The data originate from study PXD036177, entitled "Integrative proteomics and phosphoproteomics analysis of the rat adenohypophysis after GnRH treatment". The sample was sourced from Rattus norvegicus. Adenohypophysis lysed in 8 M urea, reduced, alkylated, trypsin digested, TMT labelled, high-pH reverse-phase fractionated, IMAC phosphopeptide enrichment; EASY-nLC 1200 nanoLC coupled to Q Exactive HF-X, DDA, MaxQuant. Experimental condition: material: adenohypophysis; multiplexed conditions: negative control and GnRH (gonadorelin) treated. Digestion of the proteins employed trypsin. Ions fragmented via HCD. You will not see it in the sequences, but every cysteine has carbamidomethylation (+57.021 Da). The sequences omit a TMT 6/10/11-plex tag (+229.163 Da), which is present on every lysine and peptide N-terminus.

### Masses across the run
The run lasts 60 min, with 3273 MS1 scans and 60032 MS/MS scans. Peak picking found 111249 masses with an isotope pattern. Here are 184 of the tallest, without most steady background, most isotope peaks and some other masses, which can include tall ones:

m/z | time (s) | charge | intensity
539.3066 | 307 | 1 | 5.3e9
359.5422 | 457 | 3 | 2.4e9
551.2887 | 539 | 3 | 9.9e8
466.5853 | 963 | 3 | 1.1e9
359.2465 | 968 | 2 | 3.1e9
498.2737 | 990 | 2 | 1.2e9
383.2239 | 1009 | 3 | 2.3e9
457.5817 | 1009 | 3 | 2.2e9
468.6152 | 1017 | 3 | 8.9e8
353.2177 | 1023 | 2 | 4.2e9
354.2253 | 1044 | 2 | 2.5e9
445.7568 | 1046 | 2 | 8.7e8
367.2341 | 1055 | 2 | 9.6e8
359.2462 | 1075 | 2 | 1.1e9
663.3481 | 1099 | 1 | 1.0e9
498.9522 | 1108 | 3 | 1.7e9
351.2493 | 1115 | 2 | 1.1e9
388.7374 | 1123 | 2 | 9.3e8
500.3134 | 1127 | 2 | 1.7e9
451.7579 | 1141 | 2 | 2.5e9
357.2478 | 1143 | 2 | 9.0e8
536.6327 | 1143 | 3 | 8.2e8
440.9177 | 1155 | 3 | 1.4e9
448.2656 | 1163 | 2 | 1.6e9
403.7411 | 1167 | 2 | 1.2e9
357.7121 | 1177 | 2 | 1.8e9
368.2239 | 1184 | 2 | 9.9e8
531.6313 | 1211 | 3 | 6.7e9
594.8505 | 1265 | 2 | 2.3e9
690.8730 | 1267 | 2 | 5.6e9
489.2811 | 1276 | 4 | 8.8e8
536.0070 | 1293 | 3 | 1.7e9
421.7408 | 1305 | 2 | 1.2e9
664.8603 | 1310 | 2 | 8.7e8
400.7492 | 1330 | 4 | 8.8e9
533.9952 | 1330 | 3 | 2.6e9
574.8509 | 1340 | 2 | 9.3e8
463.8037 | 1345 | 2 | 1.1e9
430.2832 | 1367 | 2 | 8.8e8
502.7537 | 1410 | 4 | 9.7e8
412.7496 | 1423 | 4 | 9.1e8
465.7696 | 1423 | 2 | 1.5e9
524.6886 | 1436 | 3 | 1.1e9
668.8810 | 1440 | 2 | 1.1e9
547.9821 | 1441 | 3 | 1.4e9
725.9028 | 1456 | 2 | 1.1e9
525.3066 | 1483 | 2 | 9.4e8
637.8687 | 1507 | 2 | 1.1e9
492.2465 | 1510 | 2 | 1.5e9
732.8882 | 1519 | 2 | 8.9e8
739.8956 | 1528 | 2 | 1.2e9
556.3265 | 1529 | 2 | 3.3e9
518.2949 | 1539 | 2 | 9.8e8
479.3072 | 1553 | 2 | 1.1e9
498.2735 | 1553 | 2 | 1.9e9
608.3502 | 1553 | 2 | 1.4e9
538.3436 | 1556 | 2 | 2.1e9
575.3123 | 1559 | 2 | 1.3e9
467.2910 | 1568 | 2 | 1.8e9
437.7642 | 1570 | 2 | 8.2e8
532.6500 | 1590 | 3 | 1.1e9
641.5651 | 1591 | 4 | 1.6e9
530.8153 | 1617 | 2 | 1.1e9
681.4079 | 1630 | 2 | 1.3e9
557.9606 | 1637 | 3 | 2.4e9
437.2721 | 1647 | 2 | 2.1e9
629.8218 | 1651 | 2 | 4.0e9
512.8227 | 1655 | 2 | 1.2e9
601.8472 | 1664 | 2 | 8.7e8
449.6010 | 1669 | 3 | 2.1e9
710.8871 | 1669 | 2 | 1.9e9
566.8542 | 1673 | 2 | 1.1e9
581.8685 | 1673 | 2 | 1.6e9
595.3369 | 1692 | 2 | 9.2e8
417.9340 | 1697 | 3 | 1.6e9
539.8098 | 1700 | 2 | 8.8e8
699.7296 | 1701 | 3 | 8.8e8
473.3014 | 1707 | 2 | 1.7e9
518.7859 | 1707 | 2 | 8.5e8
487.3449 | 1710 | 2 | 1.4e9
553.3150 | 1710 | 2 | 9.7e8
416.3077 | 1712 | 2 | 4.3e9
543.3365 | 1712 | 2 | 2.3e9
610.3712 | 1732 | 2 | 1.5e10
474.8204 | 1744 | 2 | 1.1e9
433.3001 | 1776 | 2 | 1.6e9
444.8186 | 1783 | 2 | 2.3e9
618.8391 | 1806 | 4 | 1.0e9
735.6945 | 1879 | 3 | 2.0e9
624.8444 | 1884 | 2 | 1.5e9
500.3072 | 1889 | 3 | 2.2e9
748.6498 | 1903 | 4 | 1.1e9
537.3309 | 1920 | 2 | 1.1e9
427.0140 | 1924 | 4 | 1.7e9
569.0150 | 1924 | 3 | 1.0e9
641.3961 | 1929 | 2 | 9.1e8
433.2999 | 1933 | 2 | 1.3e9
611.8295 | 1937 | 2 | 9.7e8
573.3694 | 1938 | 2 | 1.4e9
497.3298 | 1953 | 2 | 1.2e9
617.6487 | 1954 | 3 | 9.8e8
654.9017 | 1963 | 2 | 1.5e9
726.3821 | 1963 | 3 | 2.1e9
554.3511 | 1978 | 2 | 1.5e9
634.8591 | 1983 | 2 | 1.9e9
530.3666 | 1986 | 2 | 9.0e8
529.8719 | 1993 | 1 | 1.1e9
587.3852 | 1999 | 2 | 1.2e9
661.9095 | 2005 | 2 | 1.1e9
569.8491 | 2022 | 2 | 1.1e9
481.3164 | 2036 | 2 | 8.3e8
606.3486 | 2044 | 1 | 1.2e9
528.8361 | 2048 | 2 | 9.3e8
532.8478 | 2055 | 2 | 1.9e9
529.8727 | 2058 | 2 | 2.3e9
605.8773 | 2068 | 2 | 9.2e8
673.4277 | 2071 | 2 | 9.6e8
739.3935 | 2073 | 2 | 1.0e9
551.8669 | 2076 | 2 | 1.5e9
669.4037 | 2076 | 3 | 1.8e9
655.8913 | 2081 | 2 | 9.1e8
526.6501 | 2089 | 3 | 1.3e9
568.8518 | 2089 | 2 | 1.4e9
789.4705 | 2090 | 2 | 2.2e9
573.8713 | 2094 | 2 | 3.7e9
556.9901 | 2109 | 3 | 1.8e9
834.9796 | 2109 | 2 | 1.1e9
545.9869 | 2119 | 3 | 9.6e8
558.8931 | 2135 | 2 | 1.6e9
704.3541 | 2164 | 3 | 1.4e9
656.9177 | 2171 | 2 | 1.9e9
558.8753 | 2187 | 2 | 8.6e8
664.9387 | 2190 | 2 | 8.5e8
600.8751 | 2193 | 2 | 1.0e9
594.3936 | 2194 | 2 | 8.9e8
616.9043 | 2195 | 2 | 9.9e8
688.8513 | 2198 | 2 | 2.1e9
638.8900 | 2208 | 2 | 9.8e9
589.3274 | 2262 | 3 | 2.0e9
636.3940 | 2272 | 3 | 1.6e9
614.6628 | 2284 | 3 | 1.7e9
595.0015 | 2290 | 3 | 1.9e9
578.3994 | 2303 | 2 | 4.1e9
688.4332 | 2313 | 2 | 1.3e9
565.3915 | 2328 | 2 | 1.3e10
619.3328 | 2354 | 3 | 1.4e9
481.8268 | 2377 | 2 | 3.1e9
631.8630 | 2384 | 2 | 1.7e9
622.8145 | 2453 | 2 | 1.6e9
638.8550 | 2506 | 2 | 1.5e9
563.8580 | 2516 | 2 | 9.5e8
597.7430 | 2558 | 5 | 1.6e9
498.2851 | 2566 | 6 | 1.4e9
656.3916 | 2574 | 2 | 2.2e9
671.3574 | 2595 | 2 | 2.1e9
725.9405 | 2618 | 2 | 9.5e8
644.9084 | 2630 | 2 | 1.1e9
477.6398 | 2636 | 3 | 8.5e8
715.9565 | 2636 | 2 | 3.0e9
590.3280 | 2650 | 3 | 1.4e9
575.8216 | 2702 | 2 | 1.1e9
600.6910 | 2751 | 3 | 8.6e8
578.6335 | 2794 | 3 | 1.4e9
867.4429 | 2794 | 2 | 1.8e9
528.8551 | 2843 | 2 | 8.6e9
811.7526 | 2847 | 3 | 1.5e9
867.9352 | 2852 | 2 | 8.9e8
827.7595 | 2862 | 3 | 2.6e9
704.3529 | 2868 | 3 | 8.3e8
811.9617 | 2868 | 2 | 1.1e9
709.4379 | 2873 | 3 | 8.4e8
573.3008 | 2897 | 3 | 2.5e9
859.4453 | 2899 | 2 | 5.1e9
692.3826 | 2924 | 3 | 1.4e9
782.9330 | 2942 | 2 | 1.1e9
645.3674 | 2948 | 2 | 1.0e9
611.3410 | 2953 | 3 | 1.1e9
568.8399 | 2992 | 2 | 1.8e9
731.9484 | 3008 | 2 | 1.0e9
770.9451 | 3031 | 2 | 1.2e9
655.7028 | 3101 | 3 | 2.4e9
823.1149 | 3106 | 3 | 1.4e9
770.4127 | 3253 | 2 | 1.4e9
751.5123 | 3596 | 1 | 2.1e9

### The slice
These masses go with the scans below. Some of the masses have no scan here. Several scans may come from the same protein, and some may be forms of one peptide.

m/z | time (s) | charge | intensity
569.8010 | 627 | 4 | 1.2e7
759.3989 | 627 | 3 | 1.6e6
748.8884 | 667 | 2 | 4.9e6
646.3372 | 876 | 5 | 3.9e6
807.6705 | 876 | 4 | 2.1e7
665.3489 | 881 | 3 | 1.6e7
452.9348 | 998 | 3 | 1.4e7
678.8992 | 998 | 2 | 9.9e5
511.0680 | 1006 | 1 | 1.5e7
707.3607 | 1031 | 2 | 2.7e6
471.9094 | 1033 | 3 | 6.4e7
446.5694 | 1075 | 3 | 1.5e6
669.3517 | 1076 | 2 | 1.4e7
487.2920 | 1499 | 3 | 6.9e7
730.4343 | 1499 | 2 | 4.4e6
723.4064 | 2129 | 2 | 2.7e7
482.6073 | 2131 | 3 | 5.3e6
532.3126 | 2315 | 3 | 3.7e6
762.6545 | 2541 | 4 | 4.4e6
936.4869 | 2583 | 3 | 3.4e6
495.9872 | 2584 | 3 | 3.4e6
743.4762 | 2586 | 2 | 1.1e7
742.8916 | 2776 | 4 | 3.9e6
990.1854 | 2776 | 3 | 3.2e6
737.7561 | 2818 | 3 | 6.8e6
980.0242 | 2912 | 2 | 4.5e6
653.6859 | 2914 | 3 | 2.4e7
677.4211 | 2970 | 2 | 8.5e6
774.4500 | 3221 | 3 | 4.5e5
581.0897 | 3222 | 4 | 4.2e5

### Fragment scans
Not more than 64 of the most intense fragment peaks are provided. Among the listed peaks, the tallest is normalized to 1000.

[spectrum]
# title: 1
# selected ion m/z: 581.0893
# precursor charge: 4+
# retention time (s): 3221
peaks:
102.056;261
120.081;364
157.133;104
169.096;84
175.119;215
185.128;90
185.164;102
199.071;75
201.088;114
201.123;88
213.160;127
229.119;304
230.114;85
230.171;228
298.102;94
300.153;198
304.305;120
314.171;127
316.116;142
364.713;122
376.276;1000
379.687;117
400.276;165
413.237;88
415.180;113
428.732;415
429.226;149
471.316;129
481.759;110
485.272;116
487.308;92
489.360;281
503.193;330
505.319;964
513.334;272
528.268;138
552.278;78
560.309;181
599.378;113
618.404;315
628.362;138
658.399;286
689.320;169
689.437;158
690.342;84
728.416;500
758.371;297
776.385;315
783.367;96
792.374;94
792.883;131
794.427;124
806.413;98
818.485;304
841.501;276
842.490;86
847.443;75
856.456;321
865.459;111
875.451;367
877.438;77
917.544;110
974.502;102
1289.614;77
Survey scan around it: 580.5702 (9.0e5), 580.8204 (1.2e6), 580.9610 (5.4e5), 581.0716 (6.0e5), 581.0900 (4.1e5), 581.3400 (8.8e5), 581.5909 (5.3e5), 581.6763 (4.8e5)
Match: QIQELVEAIVLPMN(deam)HK, 99%
Peak annotations: y1 at 376.276, y2 at 513.334, y3 at 628.362, y5 at 856.456, y5^2+ at 428.732, y6^2+ at 485.272, b2 at 471.316, b3 at 599.378, b4 at 728.416, b5 at 841.501, int. VEA at 300.153, int. EAI at 314.171, int. LVEA at 413.237, E immonium at 102.056, tag ion at 230.171

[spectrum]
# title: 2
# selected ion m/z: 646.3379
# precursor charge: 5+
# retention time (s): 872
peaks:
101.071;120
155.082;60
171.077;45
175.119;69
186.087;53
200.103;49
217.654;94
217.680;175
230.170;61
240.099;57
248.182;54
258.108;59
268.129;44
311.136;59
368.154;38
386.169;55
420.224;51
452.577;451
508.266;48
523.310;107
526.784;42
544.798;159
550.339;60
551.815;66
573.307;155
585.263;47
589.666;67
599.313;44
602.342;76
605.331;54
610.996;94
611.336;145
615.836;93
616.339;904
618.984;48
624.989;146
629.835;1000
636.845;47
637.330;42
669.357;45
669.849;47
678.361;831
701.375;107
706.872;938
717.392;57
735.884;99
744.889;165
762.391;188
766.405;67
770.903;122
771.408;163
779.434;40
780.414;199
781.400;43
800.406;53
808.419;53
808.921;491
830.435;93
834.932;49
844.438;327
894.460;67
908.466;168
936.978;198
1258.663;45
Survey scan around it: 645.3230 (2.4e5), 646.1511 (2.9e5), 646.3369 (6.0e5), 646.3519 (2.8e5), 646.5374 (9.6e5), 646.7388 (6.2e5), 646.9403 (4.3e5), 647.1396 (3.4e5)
Match: GETGNKGEP(ox)GSAGAQGPP(ox)GPSGEEGKR, 70%
Peak annotations: y1 at 175.119, y8^2+ at 544.798, y9^2+ at 573.307, y10 at 1258.663, y10^2+ at 629.835, y10^3+ at 420.224, y11^2+ at 678.361, y11^3+ at 452.577, y12^2+ at 706.872, y13^2+ at 770.903, y15^2+ at 834.932, b6^2+ at 523.310, b7^2+ at 551.815, b8^2+ at 616.339, b10^2+ at 701.375, b11^2+ at 744.889, b12^2+ at 780.414, b13^2+ at 808.921, b14^2+ at 844.438, b15^2+ at 908.466, b16^2+ at 936.978, y11-H2O^2+ at 669.357, y11-NH3^2+ at 669.849, y13-NH3^2+ at 762.391, b11-H2O^2+ at 735.884, b12-H2O^2+ at 771.408, b13-NH3^2+ at 800.406, int. GP at 155.082, int. P(ox)G at 171.077, int. QG at 186.087, int. AQ at 200.103, int. P(ox)GS-H2O at 240.099, int. P(ox)GS at 258.108, int. GPP(ox) at 268.129, int. P(ox)GSAG at 386.169, Q immonium at 101.071, tag ion at 230.170

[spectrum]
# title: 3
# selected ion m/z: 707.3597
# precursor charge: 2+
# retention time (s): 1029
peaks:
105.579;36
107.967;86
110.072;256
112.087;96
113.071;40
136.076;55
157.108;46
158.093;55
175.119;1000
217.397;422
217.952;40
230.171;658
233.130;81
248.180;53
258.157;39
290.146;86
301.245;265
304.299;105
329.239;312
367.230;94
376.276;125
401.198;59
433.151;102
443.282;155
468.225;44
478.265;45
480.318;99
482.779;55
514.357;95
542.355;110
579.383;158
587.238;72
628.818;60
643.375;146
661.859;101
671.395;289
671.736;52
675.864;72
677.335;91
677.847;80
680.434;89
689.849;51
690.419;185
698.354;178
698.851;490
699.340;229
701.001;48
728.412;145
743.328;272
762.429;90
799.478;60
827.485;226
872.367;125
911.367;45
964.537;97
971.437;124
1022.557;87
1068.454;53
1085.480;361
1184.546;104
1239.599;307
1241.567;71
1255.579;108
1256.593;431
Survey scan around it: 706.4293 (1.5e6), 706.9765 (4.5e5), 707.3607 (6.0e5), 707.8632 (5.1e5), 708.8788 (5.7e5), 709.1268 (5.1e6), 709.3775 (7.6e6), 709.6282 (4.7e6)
Match: VNVEGVHCDR, 99%
Peak annotations: y1 at 175.119, y2 at 290.146, y4 at 587.238, y6 at 743.328, y7 at 872.367, y8 at 971.437, y9 at 1085.480, b1 at 329.239, b2 at 443.282, b3 at 542.355, b4 at 671.395, b5 at 728.412, b6 at 827.485, b7 at 964.537, b7^2+ at 482.779, b9 at 1239.599, y1-H2O at 157.108, y1-NH3 at 158.093, y3-NH3 at 433.151, y9-NH3 at 1068.454, a1 at 301.245, a3 at 514.357, prec-H2O^2+ at 698.354, prec-NH3^2+ at 698.851, H immonium at 110.072, R-NH3 immonium at 112.087, tag ion at 230.171

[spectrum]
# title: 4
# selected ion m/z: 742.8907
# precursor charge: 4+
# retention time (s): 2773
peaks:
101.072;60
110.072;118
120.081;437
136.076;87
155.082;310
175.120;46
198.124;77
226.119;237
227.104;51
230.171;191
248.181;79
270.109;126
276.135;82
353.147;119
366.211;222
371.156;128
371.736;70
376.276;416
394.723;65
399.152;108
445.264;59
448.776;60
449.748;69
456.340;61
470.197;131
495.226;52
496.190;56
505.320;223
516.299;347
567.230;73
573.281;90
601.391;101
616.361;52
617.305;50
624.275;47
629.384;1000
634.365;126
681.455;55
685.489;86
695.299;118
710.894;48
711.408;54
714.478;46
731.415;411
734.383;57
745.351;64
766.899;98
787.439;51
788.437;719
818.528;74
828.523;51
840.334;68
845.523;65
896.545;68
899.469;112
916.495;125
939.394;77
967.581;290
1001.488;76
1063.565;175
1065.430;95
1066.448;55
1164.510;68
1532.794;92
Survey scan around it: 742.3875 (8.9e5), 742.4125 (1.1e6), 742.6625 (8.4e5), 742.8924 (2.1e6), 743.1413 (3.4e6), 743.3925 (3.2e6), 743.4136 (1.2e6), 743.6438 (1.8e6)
Match: GASAILPGAPGDEAPGSEVFQGPEEK, 99%
Peak annotations: y1 at 376.276, y2 at 505.320, y3 at 634.365, y4 at 731.415, y4^2+ at 366.211, y5 at 788.437, y5^2+ at 394.723, y6 at 916.495, y7 at 1063.565, y12 at 1532.794, y12^2+ at 766.899, y17^2+ at 1001.488, b3 at 445.264, b4 at 516.299, b5 at 629.384, b8 at 896.545, b9 at 967.581, y6-NH3 at 899.469, y6-H2O^2+ at 449.748, a5 at 601.391, int. PG at 155.082, int. PGA at 226.119, int. PE at 227.104, int. PGD at 270.109, int. FQ at 276.135, int. PGSE at 371.156, int. PGDE at 399.152, Q immonium at 101.072, F immonium at 120.081, tag ion at 230.171

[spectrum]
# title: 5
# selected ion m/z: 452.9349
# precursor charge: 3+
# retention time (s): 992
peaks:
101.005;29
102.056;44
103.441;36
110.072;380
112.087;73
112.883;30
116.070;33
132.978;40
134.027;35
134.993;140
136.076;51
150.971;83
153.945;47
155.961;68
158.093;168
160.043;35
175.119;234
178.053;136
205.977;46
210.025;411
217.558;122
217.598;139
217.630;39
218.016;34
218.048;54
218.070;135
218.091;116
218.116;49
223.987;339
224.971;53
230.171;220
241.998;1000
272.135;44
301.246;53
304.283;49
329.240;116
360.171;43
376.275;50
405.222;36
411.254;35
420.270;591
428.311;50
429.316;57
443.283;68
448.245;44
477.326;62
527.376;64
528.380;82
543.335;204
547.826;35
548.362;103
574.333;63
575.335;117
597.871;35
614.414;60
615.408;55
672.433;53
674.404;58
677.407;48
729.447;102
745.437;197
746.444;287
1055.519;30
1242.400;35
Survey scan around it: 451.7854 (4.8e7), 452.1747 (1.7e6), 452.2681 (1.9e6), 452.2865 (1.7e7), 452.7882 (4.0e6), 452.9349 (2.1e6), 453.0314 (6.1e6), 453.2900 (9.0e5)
Match: ELAHEATK, 90%
Peak annotations: y1 at 376.275, y2 at 477.326, y3 at 548.362, y4 at 677.407, b3 at 543.335, b5^2+ at 405.222, E immonium at 102.056, H immonium at 110.072, tag ion at 230.171

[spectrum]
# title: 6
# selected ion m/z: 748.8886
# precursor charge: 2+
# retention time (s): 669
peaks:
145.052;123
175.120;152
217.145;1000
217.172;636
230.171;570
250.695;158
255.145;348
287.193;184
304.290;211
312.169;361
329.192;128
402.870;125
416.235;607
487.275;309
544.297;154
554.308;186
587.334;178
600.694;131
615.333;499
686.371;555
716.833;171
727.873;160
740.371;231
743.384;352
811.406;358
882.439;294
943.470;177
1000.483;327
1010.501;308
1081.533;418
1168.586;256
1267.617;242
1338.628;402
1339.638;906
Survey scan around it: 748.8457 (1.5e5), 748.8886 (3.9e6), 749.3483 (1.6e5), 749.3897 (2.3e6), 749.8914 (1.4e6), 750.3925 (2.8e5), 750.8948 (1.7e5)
Match: GEAGAAGP(ox)SGPAGPR, 70%
Peak annotations: y1 at 175.120, y3 at 329.192, y6 at 554.308, y9 at 811.406, y10 at 882.439, y12 at 1010.501, y13 at 1081.533, b1 at 287.193, b2 at 416.235, b3 at 487.275, b4 at 544.297, b5 at 615.333, b6 at 686.371, b7 at 743.384, b9 at 943.470, b10 at 1000.483, b12 at 1168.586, y2-NH3 at 255.145, y3-NH3 at 312.169, a5 at 587.334, prec-NH3^2+ at 740.371, tag ion at 230.171

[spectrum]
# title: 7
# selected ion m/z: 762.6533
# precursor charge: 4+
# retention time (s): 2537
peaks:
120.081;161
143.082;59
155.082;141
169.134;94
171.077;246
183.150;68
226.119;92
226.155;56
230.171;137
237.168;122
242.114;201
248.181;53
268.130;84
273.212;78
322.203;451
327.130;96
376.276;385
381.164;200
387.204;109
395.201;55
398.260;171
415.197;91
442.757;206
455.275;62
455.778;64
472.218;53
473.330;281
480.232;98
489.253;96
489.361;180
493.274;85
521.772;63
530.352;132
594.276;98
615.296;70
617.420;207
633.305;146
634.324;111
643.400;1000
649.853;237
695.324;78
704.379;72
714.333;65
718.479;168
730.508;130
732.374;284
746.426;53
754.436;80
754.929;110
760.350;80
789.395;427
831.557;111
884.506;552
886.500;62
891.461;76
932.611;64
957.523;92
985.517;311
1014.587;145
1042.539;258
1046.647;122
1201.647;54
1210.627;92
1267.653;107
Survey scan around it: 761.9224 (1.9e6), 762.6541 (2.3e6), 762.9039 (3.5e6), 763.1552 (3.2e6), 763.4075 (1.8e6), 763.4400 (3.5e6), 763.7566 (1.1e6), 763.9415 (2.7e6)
Match: GSDGSVGPVGPAGPIGSAGPP(ox)GFP(ox)GAP(ox)GPK, 70%
Peak annotations: y1 at 376.276, y2 at 473.330, y2^2+ at 237.168, y3 at 530.352, y4 at 643.400, y4^2+ at 322.203, y7 at 884.506, y7^2+ at 442.757, y10 at 1201.647, y11^2+ at 649.853, b3 at 489.253, b5 at 633.305, b6 at 732.374, b7 at 789.395, b9 at 985.517, b10 at 1042.539, b12 at 1210.627, b13 at 1267.653, y6-NH3 at 754.436, b5-H2O at 615.296, a6 at 704.379, a9 at 957.523, int. P(ox)G-CO at 143.082, int. GP at 155.082, int. P(ox)G at 171.077, int. GPA at 226.119, int. P(ox)GA at 242.114, int. GPP(ox) at 268.130, int. PP(ox)GF at 415.197, F immonium at 120.081, tag ion at 230.171

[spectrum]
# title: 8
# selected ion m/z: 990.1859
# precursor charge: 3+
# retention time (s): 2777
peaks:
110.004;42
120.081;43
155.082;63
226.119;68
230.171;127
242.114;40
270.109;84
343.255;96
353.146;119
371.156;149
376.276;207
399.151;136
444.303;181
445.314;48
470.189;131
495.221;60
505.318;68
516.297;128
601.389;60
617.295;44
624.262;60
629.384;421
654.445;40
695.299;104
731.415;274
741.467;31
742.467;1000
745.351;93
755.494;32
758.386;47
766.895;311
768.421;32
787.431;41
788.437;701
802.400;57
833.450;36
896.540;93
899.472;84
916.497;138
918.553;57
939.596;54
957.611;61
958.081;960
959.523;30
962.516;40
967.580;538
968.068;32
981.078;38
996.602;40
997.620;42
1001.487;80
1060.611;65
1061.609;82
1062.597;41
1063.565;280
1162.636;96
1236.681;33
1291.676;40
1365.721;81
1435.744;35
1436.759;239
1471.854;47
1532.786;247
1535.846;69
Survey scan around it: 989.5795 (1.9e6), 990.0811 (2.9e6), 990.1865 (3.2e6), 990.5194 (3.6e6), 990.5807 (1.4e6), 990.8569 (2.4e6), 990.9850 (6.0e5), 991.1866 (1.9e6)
Same neutral mass as scan 4, in a different charge state and at about the same time. Shared peaks include scan 4's y2, y4, y5, y6, y7, y12, y12^2+ and y17^2+.
Match: GASAILPGAPGDEAPGSEVFQGPEEK, 99%
Peak annotations: y1 at 376.276, y2 at 505.318, y4 at 731.415, y5 at 788.437, y6 at 916.497, y7 at 1063.565, y8 at 1162.636, y9 at 1291.676, y12 at 1532.786, y12^2+ at 766.895, y17^2+ at 1001.487, b4 at 516.297, b5 at 629.384, b6 at 742.467, b8 at 896.540, b9 at 967.580, b12 at 1236.681, b13 at 1365.721, b14 at 1436.759, y6-NH3 at 899.472, y12-NH3^2+ at 758.386, a5 at 601.389, int. PG at 155.082, int. PGA at 226.119, int. PGS at 242.114, int. PGD at 270.109, int. PGSE at 371.156, int. PGDE at 399.151, int. PGDEA at 470.189, int. PGAPGD at 495.221, int. PGSEVF at 617.295, F immonium at 120.081, tag ion at 230.171

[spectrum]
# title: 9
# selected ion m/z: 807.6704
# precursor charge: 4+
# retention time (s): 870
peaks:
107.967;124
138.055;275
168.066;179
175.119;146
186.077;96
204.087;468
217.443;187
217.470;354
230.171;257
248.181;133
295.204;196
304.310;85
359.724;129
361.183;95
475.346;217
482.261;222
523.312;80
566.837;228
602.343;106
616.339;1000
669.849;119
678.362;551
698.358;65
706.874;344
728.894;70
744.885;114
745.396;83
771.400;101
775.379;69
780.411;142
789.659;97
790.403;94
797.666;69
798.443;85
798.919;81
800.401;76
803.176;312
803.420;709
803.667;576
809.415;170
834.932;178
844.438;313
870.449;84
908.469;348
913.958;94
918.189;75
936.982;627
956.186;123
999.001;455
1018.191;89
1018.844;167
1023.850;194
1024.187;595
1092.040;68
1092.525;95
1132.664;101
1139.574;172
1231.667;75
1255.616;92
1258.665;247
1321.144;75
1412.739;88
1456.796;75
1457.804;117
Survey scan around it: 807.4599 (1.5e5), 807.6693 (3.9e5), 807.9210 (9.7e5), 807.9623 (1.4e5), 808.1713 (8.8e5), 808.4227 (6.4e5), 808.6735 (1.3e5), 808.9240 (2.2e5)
Match: GETGNKGEP(ox)GSAGAQGPP(ox)GPSGEEGKR, 35%
Peak annotations: y1 at 175.119, y3^2+ at 295.204, y4^2+ at 359.724, y10 at 1258.665, y11^2+ at 678.362, y12 at 1412.739, y12^2+ at 706.874, y15^2+ at 834.932, y16^2+ at 870.449, y17^2+ at 913.958, y19^2+ at 999.001, y21^2+ at 1092.040, b6^2+ at 523.312, b8 at 1231.667, b8^2+ at 616.339, b11^2+ at 744.885, b12^2+ at 780.411, b14^2+ at 844.438, b15^2+ at 908.469, b16^2+ at 936.982, b23^2+ at 1255.616, y11-NH3^2+ at 669.849, y12-NH3^2+ at 698.358, b12-H2O^2+ at 771.400, b13-NH3^2+ at 800.401, prec-H2O^4+ at 803.176, prec-NH3^4+ at 803.420, tag ion at 230.171, prec-NH3^4+ iso1 at 803.667

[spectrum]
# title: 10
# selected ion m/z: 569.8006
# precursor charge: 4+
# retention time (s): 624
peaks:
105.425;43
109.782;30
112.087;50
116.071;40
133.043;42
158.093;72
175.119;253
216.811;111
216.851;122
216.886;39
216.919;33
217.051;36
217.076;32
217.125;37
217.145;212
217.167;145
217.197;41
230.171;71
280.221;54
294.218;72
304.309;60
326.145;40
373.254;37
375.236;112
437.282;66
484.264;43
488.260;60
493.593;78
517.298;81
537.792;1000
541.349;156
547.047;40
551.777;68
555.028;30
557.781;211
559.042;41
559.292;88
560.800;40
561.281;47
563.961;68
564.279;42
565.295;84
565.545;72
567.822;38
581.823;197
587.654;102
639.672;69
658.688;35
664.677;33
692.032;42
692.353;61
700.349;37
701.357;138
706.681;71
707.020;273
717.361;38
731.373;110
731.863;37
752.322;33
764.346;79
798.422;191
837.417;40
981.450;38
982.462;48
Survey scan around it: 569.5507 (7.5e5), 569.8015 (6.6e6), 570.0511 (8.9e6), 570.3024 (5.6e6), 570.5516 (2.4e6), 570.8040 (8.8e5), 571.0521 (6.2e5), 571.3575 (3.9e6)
Match: KTGQCECRPNVQGQR, 99%
Peak annotations: y1 at 175.119, y4 at 488.260, y7 at 798.422, y9^2+ at 557.781, b1^2+ at 294.218, b3^2+ at 373.254, b4^2+ at 437.282, b5^2+ at 517.298, b6^2+ at 581.823, b8^3+ at 493.593, b10^3+ at 563.961, b12^3+ at 639.672, y1-NH3 at 158.093, b8-NH3^2+ at 731.373, prec-H2O^4+ at 565.295, prec-NH3^4+ at 565.545, R-NH3 immonium at 112.087, C(cam) immonium at 133.043, tag ion at 230.171

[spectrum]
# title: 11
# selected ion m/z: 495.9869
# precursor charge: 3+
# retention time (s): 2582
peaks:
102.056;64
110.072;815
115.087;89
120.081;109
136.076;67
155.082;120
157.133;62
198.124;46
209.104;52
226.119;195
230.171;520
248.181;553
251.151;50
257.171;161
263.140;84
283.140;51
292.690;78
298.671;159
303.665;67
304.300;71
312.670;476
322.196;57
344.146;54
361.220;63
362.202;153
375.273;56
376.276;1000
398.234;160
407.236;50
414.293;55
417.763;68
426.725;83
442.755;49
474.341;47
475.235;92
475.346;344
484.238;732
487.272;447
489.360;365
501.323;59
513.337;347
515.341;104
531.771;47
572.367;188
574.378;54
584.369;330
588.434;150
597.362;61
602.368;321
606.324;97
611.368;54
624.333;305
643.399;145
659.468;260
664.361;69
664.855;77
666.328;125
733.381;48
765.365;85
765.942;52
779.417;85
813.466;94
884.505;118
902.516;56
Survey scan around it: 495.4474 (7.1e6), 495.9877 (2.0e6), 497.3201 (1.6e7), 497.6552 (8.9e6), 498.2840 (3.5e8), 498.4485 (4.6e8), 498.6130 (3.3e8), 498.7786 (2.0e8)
Match: LATSPQGLLK, 99%
Peak annotations: y1 at 376.276, y2 at 489.360, y4 at 659.468, b2 at 414.293, b3 at 515.341, b4 at 602.368, b7 at 884.505, b4-H2O at 584.369, a4 at 574.378, int. PQG at 283.140, tag ion at 230.171

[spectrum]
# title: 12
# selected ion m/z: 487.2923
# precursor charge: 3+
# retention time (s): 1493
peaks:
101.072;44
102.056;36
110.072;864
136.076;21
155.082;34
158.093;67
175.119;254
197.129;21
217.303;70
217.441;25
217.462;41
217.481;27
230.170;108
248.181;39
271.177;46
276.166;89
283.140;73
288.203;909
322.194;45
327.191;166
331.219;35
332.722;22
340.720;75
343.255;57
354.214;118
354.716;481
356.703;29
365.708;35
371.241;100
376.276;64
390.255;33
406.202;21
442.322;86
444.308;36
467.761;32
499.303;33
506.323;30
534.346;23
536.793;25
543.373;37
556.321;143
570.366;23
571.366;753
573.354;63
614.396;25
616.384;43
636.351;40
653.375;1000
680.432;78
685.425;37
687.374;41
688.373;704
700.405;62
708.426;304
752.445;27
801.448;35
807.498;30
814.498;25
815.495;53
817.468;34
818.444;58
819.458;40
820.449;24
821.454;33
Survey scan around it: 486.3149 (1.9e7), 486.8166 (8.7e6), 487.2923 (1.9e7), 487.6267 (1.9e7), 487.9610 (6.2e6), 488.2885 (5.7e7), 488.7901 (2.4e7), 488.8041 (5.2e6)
Match: LVEHVPGQPVR, 99%
Peak annotations: y1 at 175.119, y3 at 371.241, y4 at 499.303, y5 at 556.321, y6 at 653.375, y6^2+ at 327.191, y7 at 752.445, b1 at 343.255, b2 at 442.322, b3 at 571.366, b4 at 708.426, b4^2+ at 354.716, b5 at 807.498, y1-NH3 at 158.093, y3-NH3 at 354.214, y6-NH3 at 636.351, a3 at 543.373, a4 at 680.432, int. PG at 155.082, int. VP at 197.129, int. PGQ at 283.140, Q immonium at 101.072, E immonium at 102.056, H immonium at 110.072, tag ion at 230.170

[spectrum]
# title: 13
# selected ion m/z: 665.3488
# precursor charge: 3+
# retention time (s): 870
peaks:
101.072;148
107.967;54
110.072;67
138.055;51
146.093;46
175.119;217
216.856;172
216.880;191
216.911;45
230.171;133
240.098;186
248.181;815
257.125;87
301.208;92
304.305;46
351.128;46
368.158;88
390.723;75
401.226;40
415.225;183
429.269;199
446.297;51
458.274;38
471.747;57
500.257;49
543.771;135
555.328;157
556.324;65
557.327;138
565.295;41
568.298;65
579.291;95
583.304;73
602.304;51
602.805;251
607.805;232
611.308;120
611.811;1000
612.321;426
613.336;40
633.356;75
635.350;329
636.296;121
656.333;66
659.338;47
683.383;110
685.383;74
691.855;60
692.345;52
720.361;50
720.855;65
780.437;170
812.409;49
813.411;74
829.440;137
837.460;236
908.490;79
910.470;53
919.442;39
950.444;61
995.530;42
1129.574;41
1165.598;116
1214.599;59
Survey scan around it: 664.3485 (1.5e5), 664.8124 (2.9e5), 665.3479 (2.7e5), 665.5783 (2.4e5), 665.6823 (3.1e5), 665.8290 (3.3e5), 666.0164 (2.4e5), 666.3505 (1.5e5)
Match: RGSP(ox)GEP(ox)GSAGPAGPP(ox)GLR, 65%
Peak annotations: y1 at 175.119, y4 at 458.274, y5 at 555.328, y7 at 683.383, y8 at 780.437, y8^2+ at 390.723, y9 at 837.460, y10 at 908.490, y11 at 995.530, y13 at 1165.598, y13^2+ at 583.304, b6 at 829.440, b6^2+ at 415.225, b7^2+ at 471.747, b8^2+ at 500.257, b9^2+ at 543.771, b10^2+ at 579.291, b11 at 1214.599, b11^2+ at 607.805, b12^2+ at 656.333, b13^2+ at 691.855, b14^2+ at 720.361, b18^2+ at 910.470, b6-NH3 at 812.409, prec-H2O^3+ at 659.338, tag ion at 230.171

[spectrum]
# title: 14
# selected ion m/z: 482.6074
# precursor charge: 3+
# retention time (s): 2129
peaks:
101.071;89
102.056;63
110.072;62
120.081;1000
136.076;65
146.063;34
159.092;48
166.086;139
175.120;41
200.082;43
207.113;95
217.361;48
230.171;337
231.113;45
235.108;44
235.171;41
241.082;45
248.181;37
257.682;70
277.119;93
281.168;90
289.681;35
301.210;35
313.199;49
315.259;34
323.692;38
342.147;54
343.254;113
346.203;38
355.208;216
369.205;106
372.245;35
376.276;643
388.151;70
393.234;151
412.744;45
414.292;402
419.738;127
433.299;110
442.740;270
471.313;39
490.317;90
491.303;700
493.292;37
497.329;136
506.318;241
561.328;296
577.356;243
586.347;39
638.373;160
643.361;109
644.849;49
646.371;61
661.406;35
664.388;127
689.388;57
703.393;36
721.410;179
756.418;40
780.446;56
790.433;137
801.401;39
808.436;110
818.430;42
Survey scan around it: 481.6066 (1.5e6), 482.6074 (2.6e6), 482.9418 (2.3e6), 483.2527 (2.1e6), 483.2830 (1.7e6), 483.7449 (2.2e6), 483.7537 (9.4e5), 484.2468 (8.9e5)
Match: YLASGSFDK, 99%
Peak annotations: y1 at 376.276, y2 at 491.303, y3 at 638.373, b1 at 393.234, b2 at 506.318, b3 at 577.356, b4 at 664.388, b5 at 721.410, b6 at 808.436, b4-H2O at 646.371, b5-H2O at 703.393, b6-H2O at 790.433, a6 at 780.446, int. SF-CO at 207.113, int. SF at 235.108, F immonium at 120.081, Y immonium at 136.076, tag ion at 230.171

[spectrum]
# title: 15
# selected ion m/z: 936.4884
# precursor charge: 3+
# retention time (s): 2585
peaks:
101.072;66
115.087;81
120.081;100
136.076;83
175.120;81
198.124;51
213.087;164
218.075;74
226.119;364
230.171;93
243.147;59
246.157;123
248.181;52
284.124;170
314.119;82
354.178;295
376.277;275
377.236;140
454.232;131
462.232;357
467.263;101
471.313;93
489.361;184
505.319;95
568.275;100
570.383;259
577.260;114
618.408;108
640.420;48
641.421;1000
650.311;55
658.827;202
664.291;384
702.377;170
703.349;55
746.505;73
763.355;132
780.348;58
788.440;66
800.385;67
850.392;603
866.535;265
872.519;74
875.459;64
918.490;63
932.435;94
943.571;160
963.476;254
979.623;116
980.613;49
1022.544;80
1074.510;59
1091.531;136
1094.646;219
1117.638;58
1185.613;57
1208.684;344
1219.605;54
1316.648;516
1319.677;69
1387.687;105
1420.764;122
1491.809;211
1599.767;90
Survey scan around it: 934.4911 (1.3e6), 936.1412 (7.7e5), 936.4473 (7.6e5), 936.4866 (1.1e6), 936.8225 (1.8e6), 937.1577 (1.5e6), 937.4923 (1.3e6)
Match: IQVAPQLDNPDAPQQISVSN(deam)SEAR, 99%
Peak annotations: y1 at 175.120, y2 at 246.157, y4 at 462.232, y5 at 577.260, y6 at 664.291, y7 at 763.355, y8 at 850.392, y9 at 963.476, y10 at 1091.531, y11 at 1219.605, y12 at 1316.648, y12^2+ at 658.827, y13 at 1387.687, y15 at 1599.767, y15^2+ at 800.385, b2 at 471.313, b3 at 570.383, b4 at 641.421, b6 at 866.535, b7 at 979.623, b8 at 1094.646, b9 at 1208.684, b11 at 1420.764, b12 at 1491.809, y10-NH3 at 1074.510, y12-NH3^2+ at 650.311, int. PQ-CO at 198.124, int. PD at 213.087, int. PQ at 226.119, int. PDA at 284.124, int. PQQ at 354.178, int. PQLD at 454.232, int. PQQI at 467.263, int. PQLDN at 568.275, Q immonium at 101.072, tag ion at 230.171

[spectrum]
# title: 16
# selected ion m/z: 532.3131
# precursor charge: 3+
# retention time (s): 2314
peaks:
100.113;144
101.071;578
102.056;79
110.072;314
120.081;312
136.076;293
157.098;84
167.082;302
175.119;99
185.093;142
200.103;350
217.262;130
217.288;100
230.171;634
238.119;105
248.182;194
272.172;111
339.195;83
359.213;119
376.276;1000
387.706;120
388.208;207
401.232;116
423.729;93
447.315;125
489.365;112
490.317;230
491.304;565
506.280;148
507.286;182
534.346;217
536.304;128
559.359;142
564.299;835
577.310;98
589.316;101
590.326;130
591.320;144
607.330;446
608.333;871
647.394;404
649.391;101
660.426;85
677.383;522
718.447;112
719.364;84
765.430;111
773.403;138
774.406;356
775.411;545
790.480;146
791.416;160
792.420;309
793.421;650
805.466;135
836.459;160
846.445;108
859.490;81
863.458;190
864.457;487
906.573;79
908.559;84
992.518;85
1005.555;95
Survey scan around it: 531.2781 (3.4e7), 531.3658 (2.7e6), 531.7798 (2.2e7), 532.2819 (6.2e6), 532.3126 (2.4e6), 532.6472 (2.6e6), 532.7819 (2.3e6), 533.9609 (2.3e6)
Match: GNYILSAGVDK, 99%
Peak annotations: y1 at 376.276, y2 at 491.304, y4 at 647.394, y6 at 805.466, b2 at 401.232, b3 at 564.299, b4 at 677.383, b8 at 1005.555, b6-H2O at 859.490, a3 at 536.304, a4 at 649.391, Y immonium at 136.076, tag ion at 230.171

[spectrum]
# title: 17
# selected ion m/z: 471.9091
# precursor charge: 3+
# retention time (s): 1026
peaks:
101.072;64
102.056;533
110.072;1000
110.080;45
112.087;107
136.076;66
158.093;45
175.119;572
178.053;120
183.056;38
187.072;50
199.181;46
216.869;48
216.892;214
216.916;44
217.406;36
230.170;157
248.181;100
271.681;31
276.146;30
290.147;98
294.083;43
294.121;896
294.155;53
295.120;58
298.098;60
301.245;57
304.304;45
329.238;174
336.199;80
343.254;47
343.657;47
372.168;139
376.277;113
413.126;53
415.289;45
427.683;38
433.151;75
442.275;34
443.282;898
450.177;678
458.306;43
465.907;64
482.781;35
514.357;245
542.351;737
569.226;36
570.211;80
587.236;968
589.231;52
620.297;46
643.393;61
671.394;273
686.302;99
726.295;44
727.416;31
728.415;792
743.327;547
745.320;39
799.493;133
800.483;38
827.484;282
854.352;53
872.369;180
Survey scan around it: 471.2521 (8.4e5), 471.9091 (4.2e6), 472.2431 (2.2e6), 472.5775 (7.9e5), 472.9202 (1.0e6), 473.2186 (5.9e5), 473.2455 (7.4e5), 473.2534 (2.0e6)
Same neutral mass as scan 3, at another charge and at about the same time. Shared peaks include scan 3's b4, b5, b6, y1, y2, y4, y6 and y7.
Match: VNVEGVHCDR, 99%
Peak annotations: y1 at 175.119, y2 at 290.147, y3 at 450.177, y4 at 587.236, y4^2+ at 294.121, y5 at 686.302, y5^2+ at 343.657, y6 at 743.327, y6^2+ at 372.168, y7 at 872.369, b1 at 329.238, b2 at 443.282, b3 at 542.351, b4 at 671.394, b5 at 728.415, b6 at 827.484, y1-NH3 at 158.093, y3-NH3 at 433.151, y4-H2O at 569.226, y4-NH3 at 570.211, y6-NH3 at 726.295, y7-H2O at 854.352, y7-H2O^2+ at 427.683, a1 at 301.245, a2 at 415.289, a3 at 514.357, a6 at 799.493, prec-H2O^3+ at 465.907, int. EG at 187.072, int. GVH at 294.155, int. HC at 298.098, int. HCD at 413.126, E immonium at 102.056, H immonium at 110.072, R-NH3 immonium at 112.087, tag ion at 230.170

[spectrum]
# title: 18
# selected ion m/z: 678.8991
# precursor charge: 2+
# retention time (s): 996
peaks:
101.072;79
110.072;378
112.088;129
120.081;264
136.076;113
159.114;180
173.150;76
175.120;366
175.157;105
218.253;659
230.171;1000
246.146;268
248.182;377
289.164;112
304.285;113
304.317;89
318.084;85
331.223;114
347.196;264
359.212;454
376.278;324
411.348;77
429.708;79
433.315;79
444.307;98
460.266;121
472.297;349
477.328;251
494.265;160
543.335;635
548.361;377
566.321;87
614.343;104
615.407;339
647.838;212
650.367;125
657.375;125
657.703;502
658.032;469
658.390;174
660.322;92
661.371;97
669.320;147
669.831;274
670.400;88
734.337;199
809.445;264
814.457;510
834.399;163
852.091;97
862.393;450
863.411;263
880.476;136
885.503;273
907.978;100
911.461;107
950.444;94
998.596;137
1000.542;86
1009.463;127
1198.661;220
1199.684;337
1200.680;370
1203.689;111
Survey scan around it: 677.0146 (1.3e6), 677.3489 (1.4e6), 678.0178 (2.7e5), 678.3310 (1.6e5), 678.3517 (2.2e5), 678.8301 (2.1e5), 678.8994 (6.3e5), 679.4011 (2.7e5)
Same neutral mass as scan 5, in a different charge state and at about the same time. The peaks in common include that scan's b3, y1, y2 and y3.
Match: ELAHEATK, 99%
Peak annotations: y1 at 376.278, y2 at 477.328, y3 at 548.361, y5 at 814.457, y6 at 885.503, y7 at 998.596, b1 at 359.212, b2 at 472.297, b3 at 543.335, b5 at 809.445, b6 at 880.476, a1 at 331.223, a2 at 444.307, H immonium at 110.072, tag ion at 230.171

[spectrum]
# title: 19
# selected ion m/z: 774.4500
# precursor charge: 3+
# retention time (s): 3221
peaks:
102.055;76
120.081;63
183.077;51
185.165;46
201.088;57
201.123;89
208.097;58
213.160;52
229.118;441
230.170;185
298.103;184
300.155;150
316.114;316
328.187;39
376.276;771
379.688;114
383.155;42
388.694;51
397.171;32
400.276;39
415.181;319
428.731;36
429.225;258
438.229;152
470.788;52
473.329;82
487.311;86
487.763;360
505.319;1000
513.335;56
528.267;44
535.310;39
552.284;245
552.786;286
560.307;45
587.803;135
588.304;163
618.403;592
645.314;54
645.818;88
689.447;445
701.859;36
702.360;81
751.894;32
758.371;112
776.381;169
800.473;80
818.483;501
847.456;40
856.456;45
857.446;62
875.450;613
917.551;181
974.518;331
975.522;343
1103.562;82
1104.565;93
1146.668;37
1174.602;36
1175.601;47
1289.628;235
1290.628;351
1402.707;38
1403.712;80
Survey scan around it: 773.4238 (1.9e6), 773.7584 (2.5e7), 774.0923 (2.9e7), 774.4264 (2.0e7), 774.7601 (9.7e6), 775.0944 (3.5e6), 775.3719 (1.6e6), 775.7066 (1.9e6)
Match: unknown

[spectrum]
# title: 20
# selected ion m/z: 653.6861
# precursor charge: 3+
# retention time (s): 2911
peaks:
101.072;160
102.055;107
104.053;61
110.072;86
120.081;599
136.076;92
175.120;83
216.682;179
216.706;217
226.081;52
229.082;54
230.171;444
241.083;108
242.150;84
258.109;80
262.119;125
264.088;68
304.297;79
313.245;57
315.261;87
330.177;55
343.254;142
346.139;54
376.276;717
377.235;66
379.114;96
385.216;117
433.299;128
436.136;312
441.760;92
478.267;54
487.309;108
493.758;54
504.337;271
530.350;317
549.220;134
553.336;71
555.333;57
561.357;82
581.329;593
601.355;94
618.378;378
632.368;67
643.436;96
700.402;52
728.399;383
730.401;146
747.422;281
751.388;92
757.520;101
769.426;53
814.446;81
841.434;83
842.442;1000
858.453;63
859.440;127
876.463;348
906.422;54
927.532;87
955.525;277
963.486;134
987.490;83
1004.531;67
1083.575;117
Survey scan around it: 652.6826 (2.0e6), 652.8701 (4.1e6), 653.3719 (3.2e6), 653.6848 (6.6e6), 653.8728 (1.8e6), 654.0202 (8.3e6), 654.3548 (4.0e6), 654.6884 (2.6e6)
Match: FGFFNLQEENQK, 99%
Peak annotations: y1 at 376.276, y2 at 504.337, y3 at 618.378, y4 at 747.422, y5 at 876.463, y6 at 1004.531, b1 at 377.235, b3 at 581.329, b4 at 728.399, b5 at 842.442, b6 at 955.525, b7 at 1083.575, y2-NH3 at 487.309, y3-NH3 at 601.355, y4-NH3 at 730.401, y5-H2O at 858.453, y5-NH3 at 859.440, y6-NH3 at 987.490, y6-H2O^2+ at 493.758, a3 at 553.336, a4 at 700.402, a5 at 814.446, a6 at 927.532, int. LQ at 242.150, int. QE at 258.109, int. FN at 262.119, Q immonium at 101.072, E immonium at 102.055, F immonium at 120.081, tag ion at 230.171

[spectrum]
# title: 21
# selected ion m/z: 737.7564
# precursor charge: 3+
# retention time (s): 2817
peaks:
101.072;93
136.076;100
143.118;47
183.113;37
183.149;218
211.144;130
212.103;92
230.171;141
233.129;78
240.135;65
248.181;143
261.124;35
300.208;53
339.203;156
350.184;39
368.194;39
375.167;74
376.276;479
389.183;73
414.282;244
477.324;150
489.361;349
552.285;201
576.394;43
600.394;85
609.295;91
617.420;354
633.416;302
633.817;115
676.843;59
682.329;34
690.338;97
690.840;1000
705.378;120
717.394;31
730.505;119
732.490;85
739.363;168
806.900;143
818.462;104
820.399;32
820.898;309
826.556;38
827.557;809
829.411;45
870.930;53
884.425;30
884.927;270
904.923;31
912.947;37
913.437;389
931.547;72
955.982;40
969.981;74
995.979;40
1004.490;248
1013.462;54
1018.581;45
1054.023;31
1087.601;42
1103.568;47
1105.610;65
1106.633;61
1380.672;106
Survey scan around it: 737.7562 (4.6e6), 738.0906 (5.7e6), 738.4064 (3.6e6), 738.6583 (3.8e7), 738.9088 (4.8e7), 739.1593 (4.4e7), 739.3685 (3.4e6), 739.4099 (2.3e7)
Match: TPYNILSSPNYVGVTK, 99%
Peak annotations: y1 at 376.276, y2 at 477.324, y3 at 576.394, y4 at 633.416, y5 at 732.490, y8 at 1106.633, b4 at 705.378, b5 at 818.462, b6 at 931.547, b7 at 1018.581, b8 at 1105.610, b8-H2O at 1087.601, Y immonium at 136.076, tag ion at 230.171

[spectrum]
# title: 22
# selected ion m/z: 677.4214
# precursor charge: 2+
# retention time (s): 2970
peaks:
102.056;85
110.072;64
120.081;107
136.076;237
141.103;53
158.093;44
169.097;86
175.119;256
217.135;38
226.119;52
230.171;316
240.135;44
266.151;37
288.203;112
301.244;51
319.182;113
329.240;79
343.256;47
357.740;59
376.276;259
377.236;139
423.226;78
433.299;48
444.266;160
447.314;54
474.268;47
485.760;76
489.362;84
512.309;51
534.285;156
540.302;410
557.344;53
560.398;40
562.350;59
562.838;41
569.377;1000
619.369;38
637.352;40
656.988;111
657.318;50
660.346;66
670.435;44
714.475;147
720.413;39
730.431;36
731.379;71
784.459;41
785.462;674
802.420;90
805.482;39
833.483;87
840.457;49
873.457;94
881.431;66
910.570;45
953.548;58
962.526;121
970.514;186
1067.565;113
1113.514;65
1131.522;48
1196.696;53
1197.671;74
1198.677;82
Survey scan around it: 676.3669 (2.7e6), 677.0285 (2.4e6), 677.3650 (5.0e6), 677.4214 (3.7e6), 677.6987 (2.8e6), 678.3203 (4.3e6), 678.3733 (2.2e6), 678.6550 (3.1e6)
Match: VDILDPALLR, 99%
Peak annotations: y1 at 175.119, y2 at 288.203, y5 at 569.377, y8 at 910.570, b1 at 329.240, b2 at 444.266, b4 at 670.435, b5 at 785.462, b7 at 953.548, y1-NH3 at 158.093, a1 at 301.244, tag ion at 230.171

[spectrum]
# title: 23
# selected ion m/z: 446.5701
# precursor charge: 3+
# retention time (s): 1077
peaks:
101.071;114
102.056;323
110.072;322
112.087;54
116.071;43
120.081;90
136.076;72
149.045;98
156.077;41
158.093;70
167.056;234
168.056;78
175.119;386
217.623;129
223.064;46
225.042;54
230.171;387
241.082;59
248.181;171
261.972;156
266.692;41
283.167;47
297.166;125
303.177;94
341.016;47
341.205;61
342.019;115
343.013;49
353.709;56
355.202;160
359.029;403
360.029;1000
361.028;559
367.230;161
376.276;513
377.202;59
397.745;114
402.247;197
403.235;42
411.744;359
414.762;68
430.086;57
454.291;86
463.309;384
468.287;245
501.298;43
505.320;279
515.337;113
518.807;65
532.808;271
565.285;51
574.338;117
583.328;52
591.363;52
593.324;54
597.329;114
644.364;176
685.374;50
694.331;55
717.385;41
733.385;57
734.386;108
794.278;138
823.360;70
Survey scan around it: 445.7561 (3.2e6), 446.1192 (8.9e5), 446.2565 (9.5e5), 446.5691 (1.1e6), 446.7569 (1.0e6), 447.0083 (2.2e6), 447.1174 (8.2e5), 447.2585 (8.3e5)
Match: M(ox)STEEIVQR, 90%
Peak annotations: y1 at 175.119, y2 at 303.177, y3 at 402.247, y4 at 515.337, y5 at 644.364, b1 at 377.202, b3 at 565.285, b4 at 694.331, b5 at 823.360, y1-NH3 at 158.093, Q immonium at 101.071, E immonium at 102.056, R-NH3 immonium at 112.087, tag ion at 230.171

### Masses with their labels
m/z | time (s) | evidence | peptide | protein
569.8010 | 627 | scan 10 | KTGQCECRPNVQGQR | Lama2
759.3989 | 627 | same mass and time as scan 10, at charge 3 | KTGQCECRPNVQGQR | Lama2
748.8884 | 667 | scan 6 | GEAGAAGP(ox)SGPAGPR (uncertain) | Col1a2, if the peptide is right
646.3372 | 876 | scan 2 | GETGNKGEP(ox)GSAGAQGPP(ox)GPSGEEGKR (uncertain) | Col1a2, if the peptide is right
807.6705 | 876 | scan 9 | GETGNKGEP(ox)GSAGAQGPP(ox)GPSGEEGKR (only a guess) | Col1a2, if the peptide is right
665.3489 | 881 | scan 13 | RGSP(ox)GEP(ox)GSAGPAGPP(ox)GLR (uncertain) | Col1a2, if the peptide is right
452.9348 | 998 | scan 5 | ELAHEATK | Lama2
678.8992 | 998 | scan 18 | ELAHEATK | Lama2
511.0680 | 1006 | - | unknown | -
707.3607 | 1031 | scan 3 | VNVEGVHCDR | Lama2
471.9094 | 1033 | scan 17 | VNVEGVHCDR | Lama2
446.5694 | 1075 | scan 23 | M(ox)STEEIVQR | Psmc3
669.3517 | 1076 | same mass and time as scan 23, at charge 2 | M(ox)STEEIVQR | Psmc3
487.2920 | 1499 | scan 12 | LVEHVPGQPVR | Lama2
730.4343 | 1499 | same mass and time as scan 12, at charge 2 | LVEHVPGQPVR | Lama2
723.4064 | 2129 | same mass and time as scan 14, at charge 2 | YLASGSFDK | Tbl1x
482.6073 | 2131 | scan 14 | YLASGSFDK | Tbl1x
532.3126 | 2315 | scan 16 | GNYILSAGVDK | Tbl1x
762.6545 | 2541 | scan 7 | GSDGSVGPVGPAGPIGSAGPP(ox)GFP(ox)GAP(ox)GPK (uncertain) | Col1a2, if the peptide is right
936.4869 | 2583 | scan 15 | IQVAPQLDNPDAPQQISVSN(deam)SEAR | Lama2
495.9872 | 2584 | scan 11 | LATSPQGLLK | Lama2
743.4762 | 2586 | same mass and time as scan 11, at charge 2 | LATSPQGLLK | Lama2
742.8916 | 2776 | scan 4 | GASAILPGAPGDEAPGSEVFQGPEEK | Niban1
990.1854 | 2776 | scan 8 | GASAILPGAPGDEAPGSEVFQGPEEK | Niban1
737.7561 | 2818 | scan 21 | TPYNILSSPNYVGVTK | Lama2
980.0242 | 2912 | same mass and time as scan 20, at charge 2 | FGFFNLQEENQK | Lama2
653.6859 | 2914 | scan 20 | FGFFNLQEENQK | Lama2
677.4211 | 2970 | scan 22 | VDILDPALLR | Psmc3
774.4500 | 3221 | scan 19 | unknown | -
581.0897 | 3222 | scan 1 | QIQELVEAIVLPMN(deam)HK | Psmc3

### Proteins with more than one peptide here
- Scans 1, 22 and 23: 3 peptides of 26S proteasome regulatory subunit 6A (Psmc3, Q63569). These scans cover residues 36-44, 194-209 and 335-344 of its 439 residues.
- Scans 3, 5, 10, 11, 12, 15, 17, 18, 20 and 21: 8 peptides of Laminin subunit alpha 2 (Lama2, A0A8I5ZPP7). These scans cover residues 156-166, 589-600, 639-662, 1020-1034, 1225-1234, 2034-2051 and 2585-2600 of its 3203 residues.
- Scans 14 and 16: 2 peptides of TBL1X/Y related 1 (Tbl1x, A0A0G2JY80). These scans cover residues 291-301 and 469-477 of its 527 residues.